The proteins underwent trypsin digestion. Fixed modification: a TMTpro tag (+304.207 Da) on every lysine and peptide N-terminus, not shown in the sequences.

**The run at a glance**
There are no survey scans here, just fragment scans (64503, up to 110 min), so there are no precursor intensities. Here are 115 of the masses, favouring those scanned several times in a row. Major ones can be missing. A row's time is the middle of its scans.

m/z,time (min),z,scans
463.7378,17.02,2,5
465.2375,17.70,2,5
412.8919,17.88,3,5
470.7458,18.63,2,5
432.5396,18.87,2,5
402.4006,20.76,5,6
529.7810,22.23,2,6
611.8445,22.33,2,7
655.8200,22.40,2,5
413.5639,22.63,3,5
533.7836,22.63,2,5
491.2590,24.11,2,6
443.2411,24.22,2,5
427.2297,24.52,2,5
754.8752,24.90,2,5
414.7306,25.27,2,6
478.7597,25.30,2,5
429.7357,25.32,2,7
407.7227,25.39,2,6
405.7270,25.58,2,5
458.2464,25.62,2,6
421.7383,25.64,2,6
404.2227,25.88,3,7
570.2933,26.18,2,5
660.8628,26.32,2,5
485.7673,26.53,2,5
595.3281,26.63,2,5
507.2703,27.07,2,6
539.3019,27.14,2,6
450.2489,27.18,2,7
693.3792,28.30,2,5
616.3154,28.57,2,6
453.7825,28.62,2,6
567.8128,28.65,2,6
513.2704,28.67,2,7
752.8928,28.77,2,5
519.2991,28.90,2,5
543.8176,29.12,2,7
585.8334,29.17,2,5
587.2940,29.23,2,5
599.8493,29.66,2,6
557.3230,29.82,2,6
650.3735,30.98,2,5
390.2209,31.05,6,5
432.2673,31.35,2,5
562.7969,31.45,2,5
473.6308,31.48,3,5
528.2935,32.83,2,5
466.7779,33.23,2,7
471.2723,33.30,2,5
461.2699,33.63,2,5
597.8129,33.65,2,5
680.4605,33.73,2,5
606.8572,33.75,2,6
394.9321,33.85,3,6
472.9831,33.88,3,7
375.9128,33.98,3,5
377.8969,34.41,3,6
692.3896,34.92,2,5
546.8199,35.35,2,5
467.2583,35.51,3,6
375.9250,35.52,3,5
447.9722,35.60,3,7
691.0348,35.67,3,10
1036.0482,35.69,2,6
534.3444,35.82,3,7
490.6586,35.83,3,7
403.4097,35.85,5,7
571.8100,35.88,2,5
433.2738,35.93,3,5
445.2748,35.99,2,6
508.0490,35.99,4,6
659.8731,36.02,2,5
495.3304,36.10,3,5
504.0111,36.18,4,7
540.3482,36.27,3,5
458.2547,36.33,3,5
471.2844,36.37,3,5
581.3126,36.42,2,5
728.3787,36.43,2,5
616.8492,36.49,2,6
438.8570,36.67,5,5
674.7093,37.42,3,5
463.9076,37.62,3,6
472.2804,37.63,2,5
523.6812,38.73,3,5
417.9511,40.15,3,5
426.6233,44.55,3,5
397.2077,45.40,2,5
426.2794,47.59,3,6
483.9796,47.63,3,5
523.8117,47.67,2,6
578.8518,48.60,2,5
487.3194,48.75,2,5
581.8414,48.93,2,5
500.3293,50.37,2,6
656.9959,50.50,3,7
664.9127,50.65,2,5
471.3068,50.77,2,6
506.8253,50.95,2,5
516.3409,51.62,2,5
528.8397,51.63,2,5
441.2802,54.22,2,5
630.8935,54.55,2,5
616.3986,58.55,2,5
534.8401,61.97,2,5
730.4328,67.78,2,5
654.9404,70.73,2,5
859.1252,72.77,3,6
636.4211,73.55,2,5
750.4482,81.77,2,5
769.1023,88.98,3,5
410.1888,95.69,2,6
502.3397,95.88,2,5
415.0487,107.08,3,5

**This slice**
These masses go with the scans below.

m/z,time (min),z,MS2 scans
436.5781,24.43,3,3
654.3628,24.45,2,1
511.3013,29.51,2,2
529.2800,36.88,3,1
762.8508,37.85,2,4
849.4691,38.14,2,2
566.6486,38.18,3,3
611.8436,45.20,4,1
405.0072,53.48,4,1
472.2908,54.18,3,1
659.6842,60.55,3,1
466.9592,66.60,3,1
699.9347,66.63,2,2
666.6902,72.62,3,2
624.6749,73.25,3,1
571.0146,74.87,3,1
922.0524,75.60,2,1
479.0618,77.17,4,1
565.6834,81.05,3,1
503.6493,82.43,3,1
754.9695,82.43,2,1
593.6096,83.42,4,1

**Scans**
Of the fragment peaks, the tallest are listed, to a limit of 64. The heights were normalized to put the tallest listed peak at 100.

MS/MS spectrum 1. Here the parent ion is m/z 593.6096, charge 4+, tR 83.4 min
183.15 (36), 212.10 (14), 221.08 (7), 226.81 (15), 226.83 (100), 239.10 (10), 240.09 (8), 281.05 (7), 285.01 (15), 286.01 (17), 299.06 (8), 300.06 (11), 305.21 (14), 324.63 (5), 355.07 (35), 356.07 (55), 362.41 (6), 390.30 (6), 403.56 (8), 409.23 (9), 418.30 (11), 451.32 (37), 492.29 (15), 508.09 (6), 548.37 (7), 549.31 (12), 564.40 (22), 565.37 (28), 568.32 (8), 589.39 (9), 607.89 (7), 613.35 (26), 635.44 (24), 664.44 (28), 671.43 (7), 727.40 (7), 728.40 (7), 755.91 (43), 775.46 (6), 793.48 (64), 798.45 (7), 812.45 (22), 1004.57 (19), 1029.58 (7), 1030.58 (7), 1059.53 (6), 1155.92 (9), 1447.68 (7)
Assignments: 305.21 [whole tag] | 451.32 [y1] | 492.29 [b3 2+] | 549.31 [b4 2+] | 564.40 [y2] | 565.37 [y8-NH3 2+] | 613.35 [b5 2+] | 635.44 [y3] | 727.40 [b7 2+] | 755.91 [b8 2+] | 812.45 [b9 2+]
Best hit: MDKNQLDGLLALK (0.99)

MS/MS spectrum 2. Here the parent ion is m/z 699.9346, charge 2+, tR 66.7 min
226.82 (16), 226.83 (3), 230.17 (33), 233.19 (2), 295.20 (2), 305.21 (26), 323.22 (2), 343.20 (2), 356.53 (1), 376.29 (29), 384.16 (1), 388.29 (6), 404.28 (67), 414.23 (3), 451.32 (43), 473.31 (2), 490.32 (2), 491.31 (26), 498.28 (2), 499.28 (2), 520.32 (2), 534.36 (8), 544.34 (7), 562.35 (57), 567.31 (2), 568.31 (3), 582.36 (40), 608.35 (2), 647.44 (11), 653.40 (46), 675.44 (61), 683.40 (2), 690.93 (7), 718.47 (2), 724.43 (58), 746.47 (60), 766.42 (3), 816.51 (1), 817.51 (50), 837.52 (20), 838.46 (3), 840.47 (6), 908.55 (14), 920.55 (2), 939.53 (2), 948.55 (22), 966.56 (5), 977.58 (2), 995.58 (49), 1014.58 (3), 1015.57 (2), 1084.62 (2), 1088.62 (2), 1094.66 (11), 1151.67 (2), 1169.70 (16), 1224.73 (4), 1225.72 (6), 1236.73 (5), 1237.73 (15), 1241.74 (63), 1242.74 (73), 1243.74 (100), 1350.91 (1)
Assignments: 305.21 [whole tag] | 343.20 [internal SAIA] | 376.29 [a1] | 404.28 [b1] | 451.32 [y1] | 473.31 [b2-H2O] | 491.31 [b2] | 534.36 [a3] | 544.34 [b3-H2O] | 562.35 [b3] | 582.36 [y2] | 647.44 [a4] | 653.40 [y3] | 675.44 [b4] | 690.93 [precursor-H2O 2+] | 718.47 [a5] | 724.43 [y4] | 746.47 [b5] | 817.51 [b6] | 837.52 [y5] | 908.55 [y6] | 920.55 [a7] | 948.55 [b7] | 977.58 [y7-H2O] | 995.58 [y7]
Best hit: VSAIAAMK (0.99)

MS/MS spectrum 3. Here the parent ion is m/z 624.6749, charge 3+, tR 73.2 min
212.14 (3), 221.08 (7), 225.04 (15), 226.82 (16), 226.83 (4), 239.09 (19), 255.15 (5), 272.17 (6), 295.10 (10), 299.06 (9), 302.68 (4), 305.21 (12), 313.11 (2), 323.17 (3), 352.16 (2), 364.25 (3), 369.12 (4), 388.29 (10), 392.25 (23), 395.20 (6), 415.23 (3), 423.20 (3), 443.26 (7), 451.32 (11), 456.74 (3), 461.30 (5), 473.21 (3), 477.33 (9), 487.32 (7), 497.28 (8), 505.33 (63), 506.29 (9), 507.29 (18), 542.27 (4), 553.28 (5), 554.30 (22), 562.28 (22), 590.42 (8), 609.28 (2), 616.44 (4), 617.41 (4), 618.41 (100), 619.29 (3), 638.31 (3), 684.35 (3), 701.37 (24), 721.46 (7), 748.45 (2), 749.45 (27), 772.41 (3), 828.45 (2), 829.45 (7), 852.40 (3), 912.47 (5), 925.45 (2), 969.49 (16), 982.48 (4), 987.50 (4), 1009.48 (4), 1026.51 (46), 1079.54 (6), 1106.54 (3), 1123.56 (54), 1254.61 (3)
Assignments: 255.15 [y2-NH3] | 272.17 [y2] | 305.21 [whole tag] | 323.17 [internal PQP] | 352.16 [internal PGGGT(-h2o)] | 364.25 [a1] | 392.25 [b1] | 423.20 [internal PGGGT(-h2o)A] | 456.74 [y9 2+] | 477.33 [a2] | 487.32 [b2-H2O] | 497.28 [y4] | 505.33 [b2] | 553.28 [y12-H2O 2+] | 554.30 [y5] | 562.28 [y12 2+] | 590.42 [a3] | 618.41 [b3] | 619.29 [y13-NH3 2+] | 684.35 [y14 2+] | 701.37 [y6] | 721.46 [a4] | 749.45 [b4] | 772.41 [y7] | 912.47 [y9] | 969.49 [y10] | 1009.48 [y11-NH3] | 1026.51 [y11] | 1106.54 [y12-NH3] | 1123.56 [y12] | 1254.61 [y13]
Best hit: SILMPGGGT(-h2o)AFGPQPR (0.85)

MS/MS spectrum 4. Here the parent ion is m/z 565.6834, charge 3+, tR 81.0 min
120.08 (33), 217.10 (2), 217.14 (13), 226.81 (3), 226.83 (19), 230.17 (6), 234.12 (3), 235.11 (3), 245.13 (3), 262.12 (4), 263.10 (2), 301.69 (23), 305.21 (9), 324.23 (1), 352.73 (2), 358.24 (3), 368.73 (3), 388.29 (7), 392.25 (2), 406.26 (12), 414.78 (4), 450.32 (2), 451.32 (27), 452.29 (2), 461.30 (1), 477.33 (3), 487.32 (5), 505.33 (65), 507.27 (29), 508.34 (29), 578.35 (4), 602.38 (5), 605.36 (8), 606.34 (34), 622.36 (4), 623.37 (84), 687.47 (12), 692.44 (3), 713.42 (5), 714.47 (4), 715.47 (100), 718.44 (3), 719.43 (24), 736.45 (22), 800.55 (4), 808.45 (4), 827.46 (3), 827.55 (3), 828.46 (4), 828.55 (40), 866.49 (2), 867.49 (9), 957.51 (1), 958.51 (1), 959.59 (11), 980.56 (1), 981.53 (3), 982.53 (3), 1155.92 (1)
Assignments: 217.14 [internal IM-CO] | 245.13 [internal IM] | 305.21 [whole tag] | 324.23 [internal PII] | 368.73 [y4 2+] | 406.26 [b1] | 451.32 [y1] | 477.33 [a2] | 487.32 [b2-H2O] | 505.33 [b2] | 508.34 [y2] | 602.38 [b3] | 605.36 [y3-H2O] | 606.34 [y3-NH3] | 623.37 [y3] | 687.47 [a4] | 715.47 [b4] | 718.44 [y4-H2O] | 719.43 [y4-NH3] | 736.45 [y4] | 800.55 [a5] | 828.55 [b5] | 867.49 [y5] | 959.59 [b6]
Best hit: TVPIIMIDGK (0.99)

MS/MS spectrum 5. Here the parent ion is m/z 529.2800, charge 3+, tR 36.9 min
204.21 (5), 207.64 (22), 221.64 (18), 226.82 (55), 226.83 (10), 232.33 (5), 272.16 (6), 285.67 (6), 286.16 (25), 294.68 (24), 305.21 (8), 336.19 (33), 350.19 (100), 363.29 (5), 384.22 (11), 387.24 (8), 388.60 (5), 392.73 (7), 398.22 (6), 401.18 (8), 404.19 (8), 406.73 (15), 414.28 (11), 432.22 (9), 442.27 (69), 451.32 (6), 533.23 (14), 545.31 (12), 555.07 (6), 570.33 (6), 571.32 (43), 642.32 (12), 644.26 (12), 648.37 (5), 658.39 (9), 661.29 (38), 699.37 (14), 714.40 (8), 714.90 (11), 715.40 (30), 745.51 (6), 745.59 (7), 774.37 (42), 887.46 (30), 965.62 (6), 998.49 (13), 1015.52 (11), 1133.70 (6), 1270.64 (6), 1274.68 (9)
Assignments: 221.64 [b1 2+] | 286.16 [b2 2+] | 305.21 [whole tag] | 350.19 [b3 2+] | 398.22 [b4-NH3 2+] | 401.18 [internal ERN(deam)] | 404.19 [y4] | 406.73 [b4 2+] | 414.28 [a1] | 442.27 [b1] | 533.23 [y5] | 571.32 [b2] | 644.26 [y6-NH3] | 661.29 [y6] | 699.37 [b3] | 774.37 [y7] | 887.46 [y8] | 998.49 [y9-NH3] | 1015.52 [y9]
Best hit: HEQLLQERN(deam)GG (0.95)

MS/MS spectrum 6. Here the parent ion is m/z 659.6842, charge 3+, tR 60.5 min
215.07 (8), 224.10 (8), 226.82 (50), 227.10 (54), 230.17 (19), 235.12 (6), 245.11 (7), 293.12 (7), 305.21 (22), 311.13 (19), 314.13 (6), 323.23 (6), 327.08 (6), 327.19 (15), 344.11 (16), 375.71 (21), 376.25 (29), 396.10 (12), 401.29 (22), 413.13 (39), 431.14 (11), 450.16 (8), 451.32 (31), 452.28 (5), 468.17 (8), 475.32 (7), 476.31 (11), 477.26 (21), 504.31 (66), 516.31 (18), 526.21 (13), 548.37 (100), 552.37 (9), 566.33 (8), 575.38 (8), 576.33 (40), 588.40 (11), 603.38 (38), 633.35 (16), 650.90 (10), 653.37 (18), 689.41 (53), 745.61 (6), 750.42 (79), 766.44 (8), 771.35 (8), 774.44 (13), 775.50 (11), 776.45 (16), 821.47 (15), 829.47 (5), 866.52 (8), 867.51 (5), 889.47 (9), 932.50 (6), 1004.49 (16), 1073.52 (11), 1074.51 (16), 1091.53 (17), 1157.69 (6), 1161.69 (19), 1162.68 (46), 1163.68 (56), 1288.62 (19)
Assignments: 305.21 [whole tag] | 327.19 [y5 2+] | 375.71 [y6 2+] | 401.29 [y3] | 477.26 [b2] | 516.31 [y4] | 576.33 [b3] | 653.37 [y5] | 689.41 [b4] | 750.42 [y6] | 776.45 [b5] | 821.47 [y7] | 1288.62 [y12]
Best hit: GDVISD(-h2o)GPEAPHDILR (0.55); alternatively GDVISDGPE(-h2o)APHDILR (0.30)

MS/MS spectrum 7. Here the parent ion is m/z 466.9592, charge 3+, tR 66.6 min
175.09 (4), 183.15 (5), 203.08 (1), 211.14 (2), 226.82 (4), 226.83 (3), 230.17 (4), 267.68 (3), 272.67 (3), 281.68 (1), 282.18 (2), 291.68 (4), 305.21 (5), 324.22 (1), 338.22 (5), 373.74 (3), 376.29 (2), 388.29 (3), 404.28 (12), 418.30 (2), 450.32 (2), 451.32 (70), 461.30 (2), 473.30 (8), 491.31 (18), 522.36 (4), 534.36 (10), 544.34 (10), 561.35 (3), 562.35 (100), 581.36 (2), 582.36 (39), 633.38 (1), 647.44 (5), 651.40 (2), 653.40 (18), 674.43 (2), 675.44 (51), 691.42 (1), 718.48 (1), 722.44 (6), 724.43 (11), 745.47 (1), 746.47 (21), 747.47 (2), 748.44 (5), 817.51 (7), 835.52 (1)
Same neutral mass as scan 2, in a different charge state and at about the same time. Shared peaks include that scan's b3, b4, b5, b6, y1, y2, y3 and y4.
Assignments: 175.09 [internal AM-CO] | 203.08 [internal AM] | 291.68 [y2 2+] | 305.21 [whole tag] | 376.29 [a1] | 404.28 [b1] | 451.32 [y1] | 473.30 [b2-H2O] | 491.31 [b2] | 534.36 [a3] | 544.34 [b3-H2O] | 562.35 [b3] | 582.36 [y2] | 647.44 [a4] | 653.40 [y3] | 675.44 [b4] | 718.48 [a5] | 724.43 [y4] | 746.47 [b5] | 817.51 [b6]
Best hit: VSAIAAMK (0.99)

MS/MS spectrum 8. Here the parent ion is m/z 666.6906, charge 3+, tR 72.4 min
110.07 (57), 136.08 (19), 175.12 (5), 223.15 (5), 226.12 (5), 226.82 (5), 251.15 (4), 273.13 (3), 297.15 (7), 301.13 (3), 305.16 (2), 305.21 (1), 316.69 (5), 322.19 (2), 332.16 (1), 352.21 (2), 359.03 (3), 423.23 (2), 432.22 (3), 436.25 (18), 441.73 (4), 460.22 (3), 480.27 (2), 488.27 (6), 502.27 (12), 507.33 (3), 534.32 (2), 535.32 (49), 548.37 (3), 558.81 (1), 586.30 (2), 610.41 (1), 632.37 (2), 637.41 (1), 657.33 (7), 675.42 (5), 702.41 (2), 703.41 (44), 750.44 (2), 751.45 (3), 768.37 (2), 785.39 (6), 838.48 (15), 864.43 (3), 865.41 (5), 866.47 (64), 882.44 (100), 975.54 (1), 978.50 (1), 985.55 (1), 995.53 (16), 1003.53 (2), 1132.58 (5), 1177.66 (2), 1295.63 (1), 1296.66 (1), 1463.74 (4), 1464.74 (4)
Assignments: 110.07 [imm. H] | 136.08 [imm. Y] | 175.12 [y1] | 223.15 [internal HL-CO] | 226.12 [internal PQ] | 251.15 [internal HL] | 273.13 [internal YH-CO] | 297.15 [internal PQA] | 301.13 [internal YH] | 305.16 [y2-NH3] | 305.21 [whole tag] | 322.19 [y2] | 332.16 [internal PAY] | 423.23 [y3] | 436.25 [b1] | 441.73 [y7 2+] | 460.22 [internal PQAY] | 502.27 [b6 2+] | 507.33 [a2] | 535.32 [b2] | 558.81 [b7 2+] | 586.30 [y4] | 632.37 [b3] | 657.33 [y5] | 675.42 [a4] | 703.41 [b4] | 768.37 [y6-NH3] | 785.39 [y6] | 838.48 [a5] | 864.43 [y7-H2O] | 865.41 [y7-NH3] | 866.47 [b5] | 882.44 [y7] | 975.54 [a6] | 978.50 [y8-NH3] | 995.53 [y8] | 1003.53 [b6] | 1132.58 [y9] | 1463.74 [y12] | 1464.74 [y12 13C]
Best hit: MVPAYHLPQAYTFR (0.99)

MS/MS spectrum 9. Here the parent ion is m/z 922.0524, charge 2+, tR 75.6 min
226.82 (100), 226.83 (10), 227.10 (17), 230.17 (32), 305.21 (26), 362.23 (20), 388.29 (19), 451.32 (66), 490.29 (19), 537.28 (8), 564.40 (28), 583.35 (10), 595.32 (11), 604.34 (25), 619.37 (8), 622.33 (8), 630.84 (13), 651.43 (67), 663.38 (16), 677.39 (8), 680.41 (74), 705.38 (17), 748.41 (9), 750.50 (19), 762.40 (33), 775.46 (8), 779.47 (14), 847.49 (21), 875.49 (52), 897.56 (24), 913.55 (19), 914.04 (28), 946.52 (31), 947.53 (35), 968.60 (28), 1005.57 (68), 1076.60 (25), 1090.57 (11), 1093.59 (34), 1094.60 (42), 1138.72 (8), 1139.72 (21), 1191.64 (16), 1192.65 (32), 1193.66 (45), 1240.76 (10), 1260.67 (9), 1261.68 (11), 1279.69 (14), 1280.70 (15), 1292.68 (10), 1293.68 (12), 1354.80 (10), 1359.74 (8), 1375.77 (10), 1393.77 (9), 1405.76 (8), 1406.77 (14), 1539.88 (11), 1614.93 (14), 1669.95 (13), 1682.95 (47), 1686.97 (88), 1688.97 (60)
Assignments: 305.21 [whole tag] | 362.23 [b1] | 451.32 [y1] | 490.29 [b2] | 564.40 [y2] | 604.34 [b3] | 651.43 [y3] | 705.38 [b4] | 750.50 [y4] | 762.40 [b5] | 847.49 [a6] | 875.49 [b6] | 897.56 [y5] | 946.52 [b7] | 947.53 [b7 13C] | 968.60 [y6] | 1093.59 [b8] | 1094.60 [b8 13C] | 1138.72 [y8] | 1192.65 [b9] | 1193.66 [b9 13C] | 1261.68 [b10-H2O] | 1279.69 [b10] | 1280.70 [b10 13C] | 1375.77 [b11-NH3]
Best hit: GQNTGIAFVSLK (0.99)

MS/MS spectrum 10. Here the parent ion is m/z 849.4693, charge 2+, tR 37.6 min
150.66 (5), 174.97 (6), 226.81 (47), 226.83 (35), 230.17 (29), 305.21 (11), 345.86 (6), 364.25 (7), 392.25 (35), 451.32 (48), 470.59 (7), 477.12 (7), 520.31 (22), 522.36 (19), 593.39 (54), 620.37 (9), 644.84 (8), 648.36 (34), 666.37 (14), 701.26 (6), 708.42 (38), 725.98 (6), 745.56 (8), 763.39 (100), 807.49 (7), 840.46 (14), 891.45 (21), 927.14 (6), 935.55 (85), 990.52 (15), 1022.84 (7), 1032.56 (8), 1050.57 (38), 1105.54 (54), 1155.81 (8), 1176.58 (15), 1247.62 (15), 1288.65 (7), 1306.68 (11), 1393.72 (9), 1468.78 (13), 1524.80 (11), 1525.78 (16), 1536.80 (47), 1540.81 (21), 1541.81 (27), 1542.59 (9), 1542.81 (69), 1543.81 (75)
Assignments: 305.21 [whole tag] | 364.25 [a1] | 392.25 [b1] | 451.32 [y1] | 520.31 [b2] | 522.36 [y2] | 593.39 [y3] | 620.37 [a3] | 644.84 [y10-H2O 2+] | 648.36 [b3] | 708.42 [y4] | 763.39 [b4] | 807.49 [y5] | 840.46 [precursor-H2O 2+] | 891.45 [b6] | 935.55 [y7] | 990.52 [b7] | 1032.56 [y8-H2O] | 1050.57 [y8] | 1105.54 [b8] | 1176.58 [b9] | 1247.62 [b10] | 1306.68 [y10]
Best hit: SQQN(deam)GAVDAAK (0.99)

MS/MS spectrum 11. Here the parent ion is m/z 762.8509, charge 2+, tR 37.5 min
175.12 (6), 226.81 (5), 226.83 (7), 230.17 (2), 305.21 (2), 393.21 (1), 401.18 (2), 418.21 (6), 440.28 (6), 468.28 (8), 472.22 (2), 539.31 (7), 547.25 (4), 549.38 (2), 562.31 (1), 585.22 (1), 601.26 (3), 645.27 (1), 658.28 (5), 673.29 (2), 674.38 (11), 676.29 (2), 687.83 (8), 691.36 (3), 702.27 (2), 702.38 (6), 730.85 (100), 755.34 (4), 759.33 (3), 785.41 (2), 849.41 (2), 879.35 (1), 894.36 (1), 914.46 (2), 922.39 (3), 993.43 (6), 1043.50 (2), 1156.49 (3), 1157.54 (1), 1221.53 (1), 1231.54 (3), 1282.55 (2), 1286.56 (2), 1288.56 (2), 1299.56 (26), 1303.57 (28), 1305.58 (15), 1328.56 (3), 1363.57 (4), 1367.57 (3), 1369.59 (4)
Assignments: 175.12 [y1] | 305.21 [whole tag] | 401.18 [y3-NH3] | 418.21 [y3] | 440.28 [a1] | 468.28 [b1] | 539.31 [b2] | 547.25 [y4] | 658.28 [y5-H2O] | 674.38 [a3] | 676.29 [y5] | 702.38 [b3] | 730.85 [precursor-CH4SO 2+] | 759.33 [y6-CH4SO] | 785.41 [b4-CH4SO] | 849.41 [b4] | 914.46 [b5-CH4SO] | 922.39 [y7-CH4SO] | 993.43 [y8-CH4SO] | 1043.50 [b6-CH4SO] | 1157.54 [b7-CH4SO] | 1221.53 [b7]
Best hit: YAYM(ox)EENER (0.99)

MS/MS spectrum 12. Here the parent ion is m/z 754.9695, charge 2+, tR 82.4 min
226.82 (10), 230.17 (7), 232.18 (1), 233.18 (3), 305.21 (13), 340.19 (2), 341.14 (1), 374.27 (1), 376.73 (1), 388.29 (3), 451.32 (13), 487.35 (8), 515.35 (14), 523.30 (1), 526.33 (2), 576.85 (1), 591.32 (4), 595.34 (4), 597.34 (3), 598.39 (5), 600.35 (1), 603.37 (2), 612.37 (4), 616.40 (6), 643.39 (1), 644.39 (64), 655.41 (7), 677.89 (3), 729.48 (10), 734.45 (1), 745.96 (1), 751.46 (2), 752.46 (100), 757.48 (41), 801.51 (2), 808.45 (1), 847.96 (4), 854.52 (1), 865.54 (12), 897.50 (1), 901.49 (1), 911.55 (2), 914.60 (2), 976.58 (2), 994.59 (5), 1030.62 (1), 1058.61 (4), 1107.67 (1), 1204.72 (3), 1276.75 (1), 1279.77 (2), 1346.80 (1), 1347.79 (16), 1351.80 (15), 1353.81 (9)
Assignments: 305.21 [whole tag] | 340.19 [internal EIP] | 374.27 [a1] | 376.73 [y4 2+] | 451.32 [y1] | 487.35 [a2] | 515.35 [b2] | 598.39 [y2] | 616.40 [a3] | 644.39 [b3] | 655.41 [y3] | 729.48 [a4] | 734.45 [y4-H2O] | 745.96 [precursor-H2O 2+] | 752.46 [y4] | 757.48 [b4] | 854.52 [b5] | 865.54 [y5] | 911.55 [b6] | 976.58 [y6-H2O] | 994.59 [y6] | 1030.62 [a7] | 1058.61 [b7] | 1107.67 [y7]
Best hit: PIEIPGFK (0.99)

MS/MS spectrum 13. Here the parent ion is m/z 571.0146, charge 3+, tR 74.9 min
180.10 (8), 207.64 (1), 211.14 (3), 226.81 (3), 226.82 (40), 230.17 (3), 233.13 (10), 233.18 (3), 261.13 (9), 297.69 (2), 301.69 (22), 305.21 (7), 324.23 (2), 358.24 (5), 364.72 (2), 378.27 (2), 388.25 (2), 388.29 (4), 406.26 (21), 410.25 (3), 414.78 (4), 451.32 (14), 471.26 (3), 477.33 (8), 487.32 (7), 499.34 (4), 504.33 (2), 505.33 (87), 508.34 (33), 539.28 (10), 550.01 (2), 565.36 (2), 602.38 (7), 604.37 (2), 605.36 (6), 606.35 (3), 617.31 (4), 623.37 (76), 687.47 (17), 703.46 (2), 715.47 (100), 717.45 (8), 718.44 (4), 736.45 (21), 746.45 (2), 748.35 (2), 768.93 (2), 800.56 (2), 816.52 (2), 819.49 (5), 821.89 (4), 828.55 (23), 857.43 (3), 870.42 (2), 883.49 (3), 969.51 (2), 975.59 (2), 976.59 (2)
Compared with scan 4, the neutral mass is about 15.99 Da heavier. Shared peaks include scan 4's b2, b3, b4, b5, y1, y2, y3 and y4. Moved by the same mass: that scan's b6 to 975.59, y5 to 883.49.
Assignments: 211.14 [internal PI] | 233.13 [internal IM(ox)-CO] | 261.13 [internal IM(ox)] | 305.21 [whole tag] | 324.23 [internal PII] | 378.27 [a1] | 406.26 [b1] | 451.32 [y1] | 471.26 [internal PIIM(ox)] | 477.33 [a2] | 487.32 [b2-H2O] | 505.33 [b2] | 508.34 [y2] | 602.38 [b3] | 605.36 [y3-H2O] | 623.37 [y3] | 687.47 [a4] | 715.47 [b4] | 718.44 [y4-H2O] | 736.45 [y4] | 800.56 [a5] | 819.49 [y5-CH4SO] | 828.55 [b5] | 883.49 [y5] | 975.59 [b6] | 976.59 [b6 13C]
Best hit: TVPIIM(ox)IDGK (0.99)

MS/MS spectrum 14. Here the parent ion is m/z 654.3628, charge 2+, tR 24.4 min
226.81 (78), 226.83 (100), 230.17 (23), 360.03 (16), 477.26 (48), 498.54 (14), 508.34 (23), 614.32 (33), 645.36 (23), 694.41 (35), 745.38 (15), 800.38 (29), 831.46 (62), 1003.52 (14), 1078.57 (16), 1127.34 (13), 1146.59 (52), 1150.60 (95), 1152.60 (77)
Assignments: 477.26 [b2] | 508.34 [y2] | 614.32 [b3] | 645.36 [precursor-H2O 2+] | 694.41 [y4] | 800.38 [b5] | 831.46 [y5]
Best hit: GDHGEGK (0.85)

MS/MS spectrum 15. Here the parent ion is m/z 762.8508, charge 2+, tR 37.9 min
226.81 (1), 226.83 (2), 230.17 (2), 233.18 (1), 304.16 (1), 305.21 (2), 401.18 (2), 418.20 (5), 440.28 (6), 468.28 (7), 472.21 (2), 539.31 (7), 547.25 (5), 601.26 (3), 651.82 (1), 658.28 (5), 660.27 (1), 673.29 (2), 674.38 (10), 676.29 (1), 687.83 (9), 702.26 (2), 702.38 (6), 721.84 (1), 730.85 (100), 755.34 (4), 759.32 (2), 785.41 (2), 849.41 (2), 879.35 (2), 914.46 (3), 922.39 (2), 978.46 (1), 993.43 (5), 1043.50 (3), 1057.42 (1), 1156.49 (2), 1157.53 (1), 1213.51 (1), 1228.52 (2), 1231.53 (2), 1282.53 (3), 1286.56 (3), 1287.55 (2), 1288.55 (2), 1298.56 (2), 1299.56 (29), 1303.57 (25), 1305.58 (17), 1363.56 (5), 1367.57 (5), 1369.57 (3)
The same precursor as scan 11 and at about the same time. Shared peaks include that scan's b1, b2, b3, b4, y3, y4 and y5.
Assignments: 304.16 [y2] | 305.21 [whole tag] | 401.18 [y3-NH3] | 418.20 [y3] | 440.28 [a1] | 468.28 [b1] | 539.31 [b2] | 547.25 [y4] | 658.28 [y5-H2O] | 674.38 [a3] | 676.29 [y5] | 702.38 [b3] | 730.85 [precursor-CH4SO 2+] | 759.32 [y6-CH4SO] | 785.41 [b4-CH4SO] | 849.41 [b4] | 914.46 [b5-CH4SO] | 922.39 [y7-CH4SO] | 978.46 [b5] | 993.43 [y8-CH4SO] | 1043.50 [b6-CH4SO] | 1057.42 [y8] | 1157.53 [b7-CH4SO]
Best hit: YAYM(ox)EENER (0.99)

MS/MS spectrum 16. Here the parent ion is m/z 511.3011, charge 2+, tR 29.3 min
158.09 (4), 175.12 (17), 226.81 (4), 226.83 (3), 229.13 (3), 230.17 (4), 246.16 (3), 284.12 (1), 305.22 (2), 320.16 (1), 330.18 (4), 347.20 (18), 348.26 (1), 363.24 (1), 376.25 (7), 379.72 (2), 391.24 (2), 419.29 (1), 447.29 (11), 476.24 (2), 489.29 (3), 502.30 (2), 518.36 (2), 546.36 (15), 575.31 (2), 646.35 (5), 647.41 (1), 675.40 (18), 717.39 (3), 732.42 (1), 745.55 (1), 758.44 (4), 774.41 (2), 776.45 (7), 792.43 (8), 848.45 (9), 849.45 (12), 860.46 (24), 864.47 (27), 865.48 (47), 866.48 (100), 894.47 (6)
Assignments: 158.09 [y1-NH3] | 175.12 [y1] | 229.13 [y2-NH3] | 246.16 [y2] | 305.22 [whole tag] | 330.18 [y3-NH3] | 347.20 [y3] | 348.26 [a1] | 376.25 [b1] | 419.29 [a2] | 447.29 [b2] | 476.24 [y4] | 502.30 [precursor-H2O 2+] | 518.36 [a3] | 546.36 [b3] | 575.31 [y5] | 646.35 [y6] | 647.41 [a4] | 675.40 [b4] | 758.44 [b5-H2O] | 776.45 [b5]
Best hit: AAVETAR (0.99)

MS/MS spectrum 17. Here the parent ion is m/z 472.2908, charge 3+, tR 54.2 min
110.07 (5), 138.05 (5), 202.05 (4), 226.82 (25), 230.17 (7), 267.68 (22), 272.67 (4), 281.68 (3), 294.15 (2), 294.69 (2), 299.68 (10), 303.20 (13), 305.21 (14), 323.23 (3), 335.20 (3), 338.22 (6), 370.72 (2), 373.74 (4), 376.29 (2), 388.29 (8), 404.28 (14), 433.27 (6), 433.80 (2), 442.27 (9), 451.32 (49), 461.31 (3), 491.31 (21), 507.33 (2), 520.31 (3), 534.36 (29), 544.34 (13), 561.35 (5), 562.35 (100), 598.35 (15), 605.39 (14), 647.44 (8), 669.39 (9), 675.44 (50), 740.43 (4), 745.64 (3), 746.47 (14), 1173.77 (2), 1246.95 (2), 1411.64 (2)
Compared with scan 7, this peptide measures about 15.99 Da heavier. The peaks in common include that scan's b1, b2, b3, b4, b5 and y1. Moved by the same mass, divided by the ion's charge: that scan's y2 to 598.35, y2 2+ to 299.68, y3 to 669.39, y4 to 740.43.
Assignments: 267.68 [y2-CH4SO 2+] | 299.68 [y2 2+] | 303.20 [y3-CH4SO 2+] | 305.21 [whole tag] | 335.20 [y3 2+] | 370.72 [y4 2+] | 376.29 [a1] | 404.28 [b1] | 451.32 [y1] | 491.31 [b2] | 534.36 [a3] | 544.34 [b3-H2O] | 562.35 [b3] | 598.35 [y2] | 605.39 [y3-CH4SO] | 647.44 [a4] | 669.39 [y3] | 675.44 [b4] | 740.43 [y4] | 746.47 [b5]
Best hit: VSAIAAM(ox)K (0.99)

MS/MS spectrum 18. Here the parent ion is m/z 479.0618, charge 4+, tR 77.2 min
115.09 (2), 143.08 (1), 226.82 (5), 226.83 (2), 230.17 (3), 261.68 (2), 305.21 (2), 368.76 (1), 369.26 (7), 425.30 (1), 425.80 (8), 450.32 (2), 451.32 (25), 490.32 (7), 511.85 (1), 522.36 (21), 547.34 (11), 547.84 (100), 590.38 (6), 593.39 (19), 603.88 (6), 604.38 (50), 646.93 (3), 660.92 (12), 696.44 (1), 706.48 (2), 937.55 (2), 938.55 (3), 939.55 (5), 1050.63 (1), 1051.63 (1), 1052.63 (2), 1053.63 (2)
Assignments: 115.09 [internal AA-CO] | 143.08 [internal AA] | 261.68 [y2 2+] | 305.21 [whole tag] | 369.26 [b1 2+] | 425.80 [b2 2+] | 451.32 [y1] | 490.32 [b3 2+] | 522.36 [y2] | 547.84 [b4 2+] | 593.39 [y3] | 604.38 [b5 2+] | 660.92 [b6 2+] | 696.44 [b7 2+] | 706.48 [y4]
Best hit: KLEDLLAAK (0.99)

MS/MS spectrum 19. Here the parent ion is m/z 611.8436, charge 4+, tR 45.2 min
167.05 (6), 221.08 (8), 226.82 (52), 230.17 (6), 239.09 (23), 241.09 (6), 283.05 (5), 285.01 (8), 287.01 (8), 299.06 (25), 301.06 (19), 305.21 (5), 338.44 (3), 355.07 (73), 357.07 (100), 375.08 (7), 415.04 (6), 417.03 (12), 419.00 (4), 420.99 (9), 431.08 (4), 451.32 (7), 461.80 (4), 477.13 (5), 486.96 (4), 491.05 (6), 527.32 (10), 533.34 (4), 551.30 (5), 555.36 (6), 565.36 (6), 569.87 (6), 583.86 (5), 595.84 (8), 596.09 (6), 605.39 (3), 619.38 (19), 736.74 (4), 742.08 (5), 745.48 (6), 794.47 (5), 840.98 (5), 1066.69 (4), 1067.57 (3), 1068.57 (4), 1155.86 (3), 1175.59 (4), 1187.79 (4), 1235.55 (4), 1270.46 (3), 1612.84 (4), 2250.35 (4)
Assignments: 305.21 [whole tag] | 451.32 [y1] | 461.80 [b3 2+] | 527.32 [b4 2+] | 565.36 [y2] | 583.86 [b5 2+] | 595.84 [precursor-CH4SO 4+] | 596.09 [precursor-CH4SO 4+ 13C] | 619.38 [b6 2+] | 794.47 [y4]
Best hit: KANMLAHM(ox)ETQNK (0.90)

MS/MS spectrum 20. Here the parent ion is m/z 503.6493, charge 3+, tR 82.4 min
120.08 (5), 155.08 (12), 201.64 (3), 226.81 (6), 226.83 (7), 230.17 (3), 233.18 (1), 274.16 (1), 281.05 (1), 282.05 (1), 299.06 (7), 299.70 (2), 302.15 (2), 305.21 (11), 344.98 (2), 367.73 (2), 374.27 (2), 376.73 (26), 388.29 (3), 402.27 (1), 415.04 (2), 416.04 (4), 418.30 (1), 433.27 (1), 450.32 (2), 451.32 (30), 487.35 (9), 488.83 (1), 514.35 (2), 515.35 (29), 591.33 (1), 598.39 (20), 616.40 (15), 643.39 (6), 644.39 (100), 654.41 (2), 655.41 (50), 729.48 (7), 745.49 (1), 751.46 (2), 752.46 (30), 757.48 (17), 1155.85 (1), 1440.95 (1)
Same neutral mass as scan 12, at another charge and at about the same time. Recurring here: that scan's b2, b3, b4, y1, y2, y3, y4 and y4 2+.
Assignments: 120.08 [imm. F] | 155.08 [internal PG] | 299.70 [y2 2+] | 302.15 [internal PGF] | 305.21 [whole tag] | 374.27 [a1] | 376.73 [y4 2+] | 402.27 [b1] | 433.27 [y5 2+] | 451.32 [y1] | 487.35 [a2] | 515.35 [b2] | 598.39 [y2] | 616.40 [a3] | 644.39 [b3] | 655.41 [y3] | 729.48 [a4] | 752.46 [y4] | 757.48 [b4]
Best hit: PIEIPGFK (0.99)

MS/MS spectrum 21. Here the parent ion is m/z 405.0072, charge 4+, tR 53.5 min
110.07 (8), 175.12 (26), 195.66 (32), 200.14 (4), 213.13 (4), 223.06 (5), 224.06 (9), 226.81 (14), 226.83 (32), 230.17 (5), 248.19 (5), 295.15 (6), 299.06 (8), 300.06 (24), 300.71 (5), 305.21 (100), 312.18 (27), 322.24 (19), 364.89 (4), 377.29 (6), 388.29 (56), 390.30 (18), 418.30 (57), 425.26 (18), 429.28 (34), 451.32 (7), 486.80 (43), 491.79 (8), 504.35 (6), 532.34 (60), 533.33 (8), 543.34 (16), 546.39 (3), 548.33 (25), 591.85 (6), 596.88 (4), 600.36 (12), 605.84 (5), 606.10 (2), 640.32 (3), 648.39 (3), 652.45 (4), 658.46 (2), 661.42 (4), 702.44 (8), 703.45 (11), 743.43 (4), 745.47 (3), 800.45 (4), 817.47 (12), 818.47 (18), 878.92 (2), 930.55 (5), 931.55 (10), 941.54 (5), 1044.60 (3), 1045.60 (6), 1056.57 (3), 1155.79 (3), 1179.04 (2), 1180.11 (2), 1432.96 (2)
Assignments: 110.07 [imm. H] | 175.12 [y1] | 213.13 [y3 2+] | 295.15 [y2-NH3] | 305.21 [whole tag] | 312.18 [y2] | 390.30 [a1] | 418.30 [b1] | 425.26 [y3] | 429.28 [y4 2+] | 486.80 [y5 2+] | 504.35 [a2] | 532.34 [b2] | 543.34 [y6 2+] | 546.39 [internal KI] | 548.33 [internal DK] | 591.85 [y7-NH3 2+] | 596.88 [b5 2+] | 600.36 [y7 2+] | 661.42 [internal LDK] | 743.43 [b4-NH3]
Best hit: INLDKIHR (0.99)

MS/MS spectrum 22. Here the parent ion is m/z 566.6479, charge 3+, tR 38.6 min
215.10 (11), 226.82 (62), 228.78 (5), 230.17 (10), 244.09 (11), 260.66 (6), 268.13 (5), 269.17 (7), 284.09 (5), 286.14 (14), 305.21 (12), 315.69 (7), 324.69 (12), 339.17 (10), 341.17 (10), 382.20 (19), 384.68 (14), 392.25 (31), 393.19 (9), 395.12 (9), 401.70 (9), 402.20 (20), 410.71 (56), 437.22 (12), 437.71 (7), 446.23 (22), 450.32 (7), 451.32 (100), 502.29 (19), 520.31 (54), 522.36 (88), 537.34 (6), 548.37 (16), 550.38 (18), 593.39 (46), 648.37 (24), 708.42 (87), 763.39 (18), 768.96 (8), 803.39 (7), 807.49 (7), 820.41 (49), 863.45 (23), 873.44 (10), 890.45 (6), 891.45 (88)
The same neutral mass as scan 10, at another charge. The peaks in common include scan 10's b3, b4, b6, y1, y2, y3, y4 and y5.
Assignments: 215.10 [internal VD] | 244.09 [internal QN(deam)] | 286.14 [internal AVD] | 305.21 [whole tag] | 392.25 [b1] | 451.32 [y1] | 502.29 [b2-H2O] | 520.31 [b2] | 522.36 [y2] | 593.39 [y3] | 648.37 [b3] | 708.42 [y4] | 763.39 [b4] | 803.39 [b5-NH3] | 807.49 [y5] | 820.41 [b5] | 863.45 [a6] | 873.44 [b6-H2O] | 891.45 [b6]
Best hit: SQQN(deam)GAVDAAK (0.99)

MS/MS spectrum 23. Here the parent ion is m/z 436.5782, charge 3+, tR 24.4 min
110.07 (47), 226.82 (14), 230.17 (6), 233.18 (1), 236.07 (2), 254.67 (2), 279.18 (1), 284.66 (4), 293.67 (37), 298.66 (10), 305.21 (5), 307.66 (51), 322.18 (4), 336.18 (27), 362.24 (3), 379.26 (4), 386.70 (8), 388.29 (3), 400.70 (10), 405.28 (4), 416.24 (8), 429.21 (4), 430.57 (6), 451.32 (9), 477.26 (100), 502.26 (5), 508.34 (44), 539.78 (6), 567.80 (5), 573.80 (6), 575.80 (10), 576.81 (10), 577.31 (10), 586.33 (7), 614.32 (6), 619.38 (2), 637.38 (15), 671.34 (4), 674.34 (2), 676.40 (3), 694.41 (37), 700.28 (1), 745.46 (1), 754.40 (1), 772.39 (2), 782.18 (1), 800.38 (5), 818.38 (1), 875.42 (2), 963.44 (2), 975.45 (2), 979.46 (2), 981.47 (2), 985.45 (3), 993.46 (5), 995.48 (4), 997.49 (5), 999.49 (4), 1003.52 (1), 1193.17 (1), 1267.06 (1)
Same neutral mass as scan 14, at another charge and at about the same time. Recurring here: that scan's b2, b3, b5, y2 and y4.
Assignments: 110.07 [imm. H] | 254.67 [y2 2+] | 298.66 [b3-H2O 2+] | 305.21 [whole tag] | 307.66 [b3 2+] | 336.18 [b4 2+] | 362.24 [b1] | 400.70 [b5 2+] | 416.24 [y5 2+] | 429.21 [b6 2+] | 430.57 [precursor-H2O 3+] | 451.32 [y1] | 477.26 [b2] | 508.34 [y2] | 586.33 [a3] | 614.32 [b3] | 619.38 [y3-H2O] | 637.38 [y3] | 671.34 [b4] | 676.40 [y4-H2O] | 694.41 [y4] | 772.39 [a5] | 800.38 [b5]
Best hit: GDHGEGK (0.99)

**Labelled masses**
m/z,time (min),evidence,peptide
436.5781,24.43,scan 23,GDHGEGK
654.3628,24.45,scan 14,GDHGEGK
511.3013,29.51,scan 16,AAVETAR
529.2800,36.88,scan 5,HEQLLQERN(deam)GG
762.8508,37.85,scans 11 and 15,YAYM(ox)EENER
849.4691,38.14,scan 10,SQQN(deam)GAVDAAK
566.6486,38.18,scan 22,SQQN(deam)GAVDAAK
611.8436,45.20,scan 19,KANMLAHM(ox)ETQNK
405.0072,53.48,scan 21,INLDKIHR
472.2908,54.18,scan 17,VSAIAAM(ox)K
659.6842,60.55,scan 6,GDVISD(-h2o)GPEAPHDILR (site uncertain)
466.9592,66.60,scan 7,VSAIAAMK
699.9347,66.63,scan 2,VSAIAAMK
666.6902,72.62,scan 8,MVPAYHLPQAYTFR
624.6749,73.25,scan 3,SILMPGGGT(-h2o)AFGPQPR
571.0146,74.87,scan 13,TVPIIM(ox)IDGK
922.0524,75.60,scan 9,GQNTGIAFVSLK
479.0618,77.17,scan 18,KLEDLLAAK
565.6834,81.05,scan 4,TVPIIMIDGK
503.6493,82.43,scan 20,PIEIPGFK
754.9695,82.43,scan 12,PIEIPGFK
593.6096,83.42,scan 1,MDKNQLDGLLALK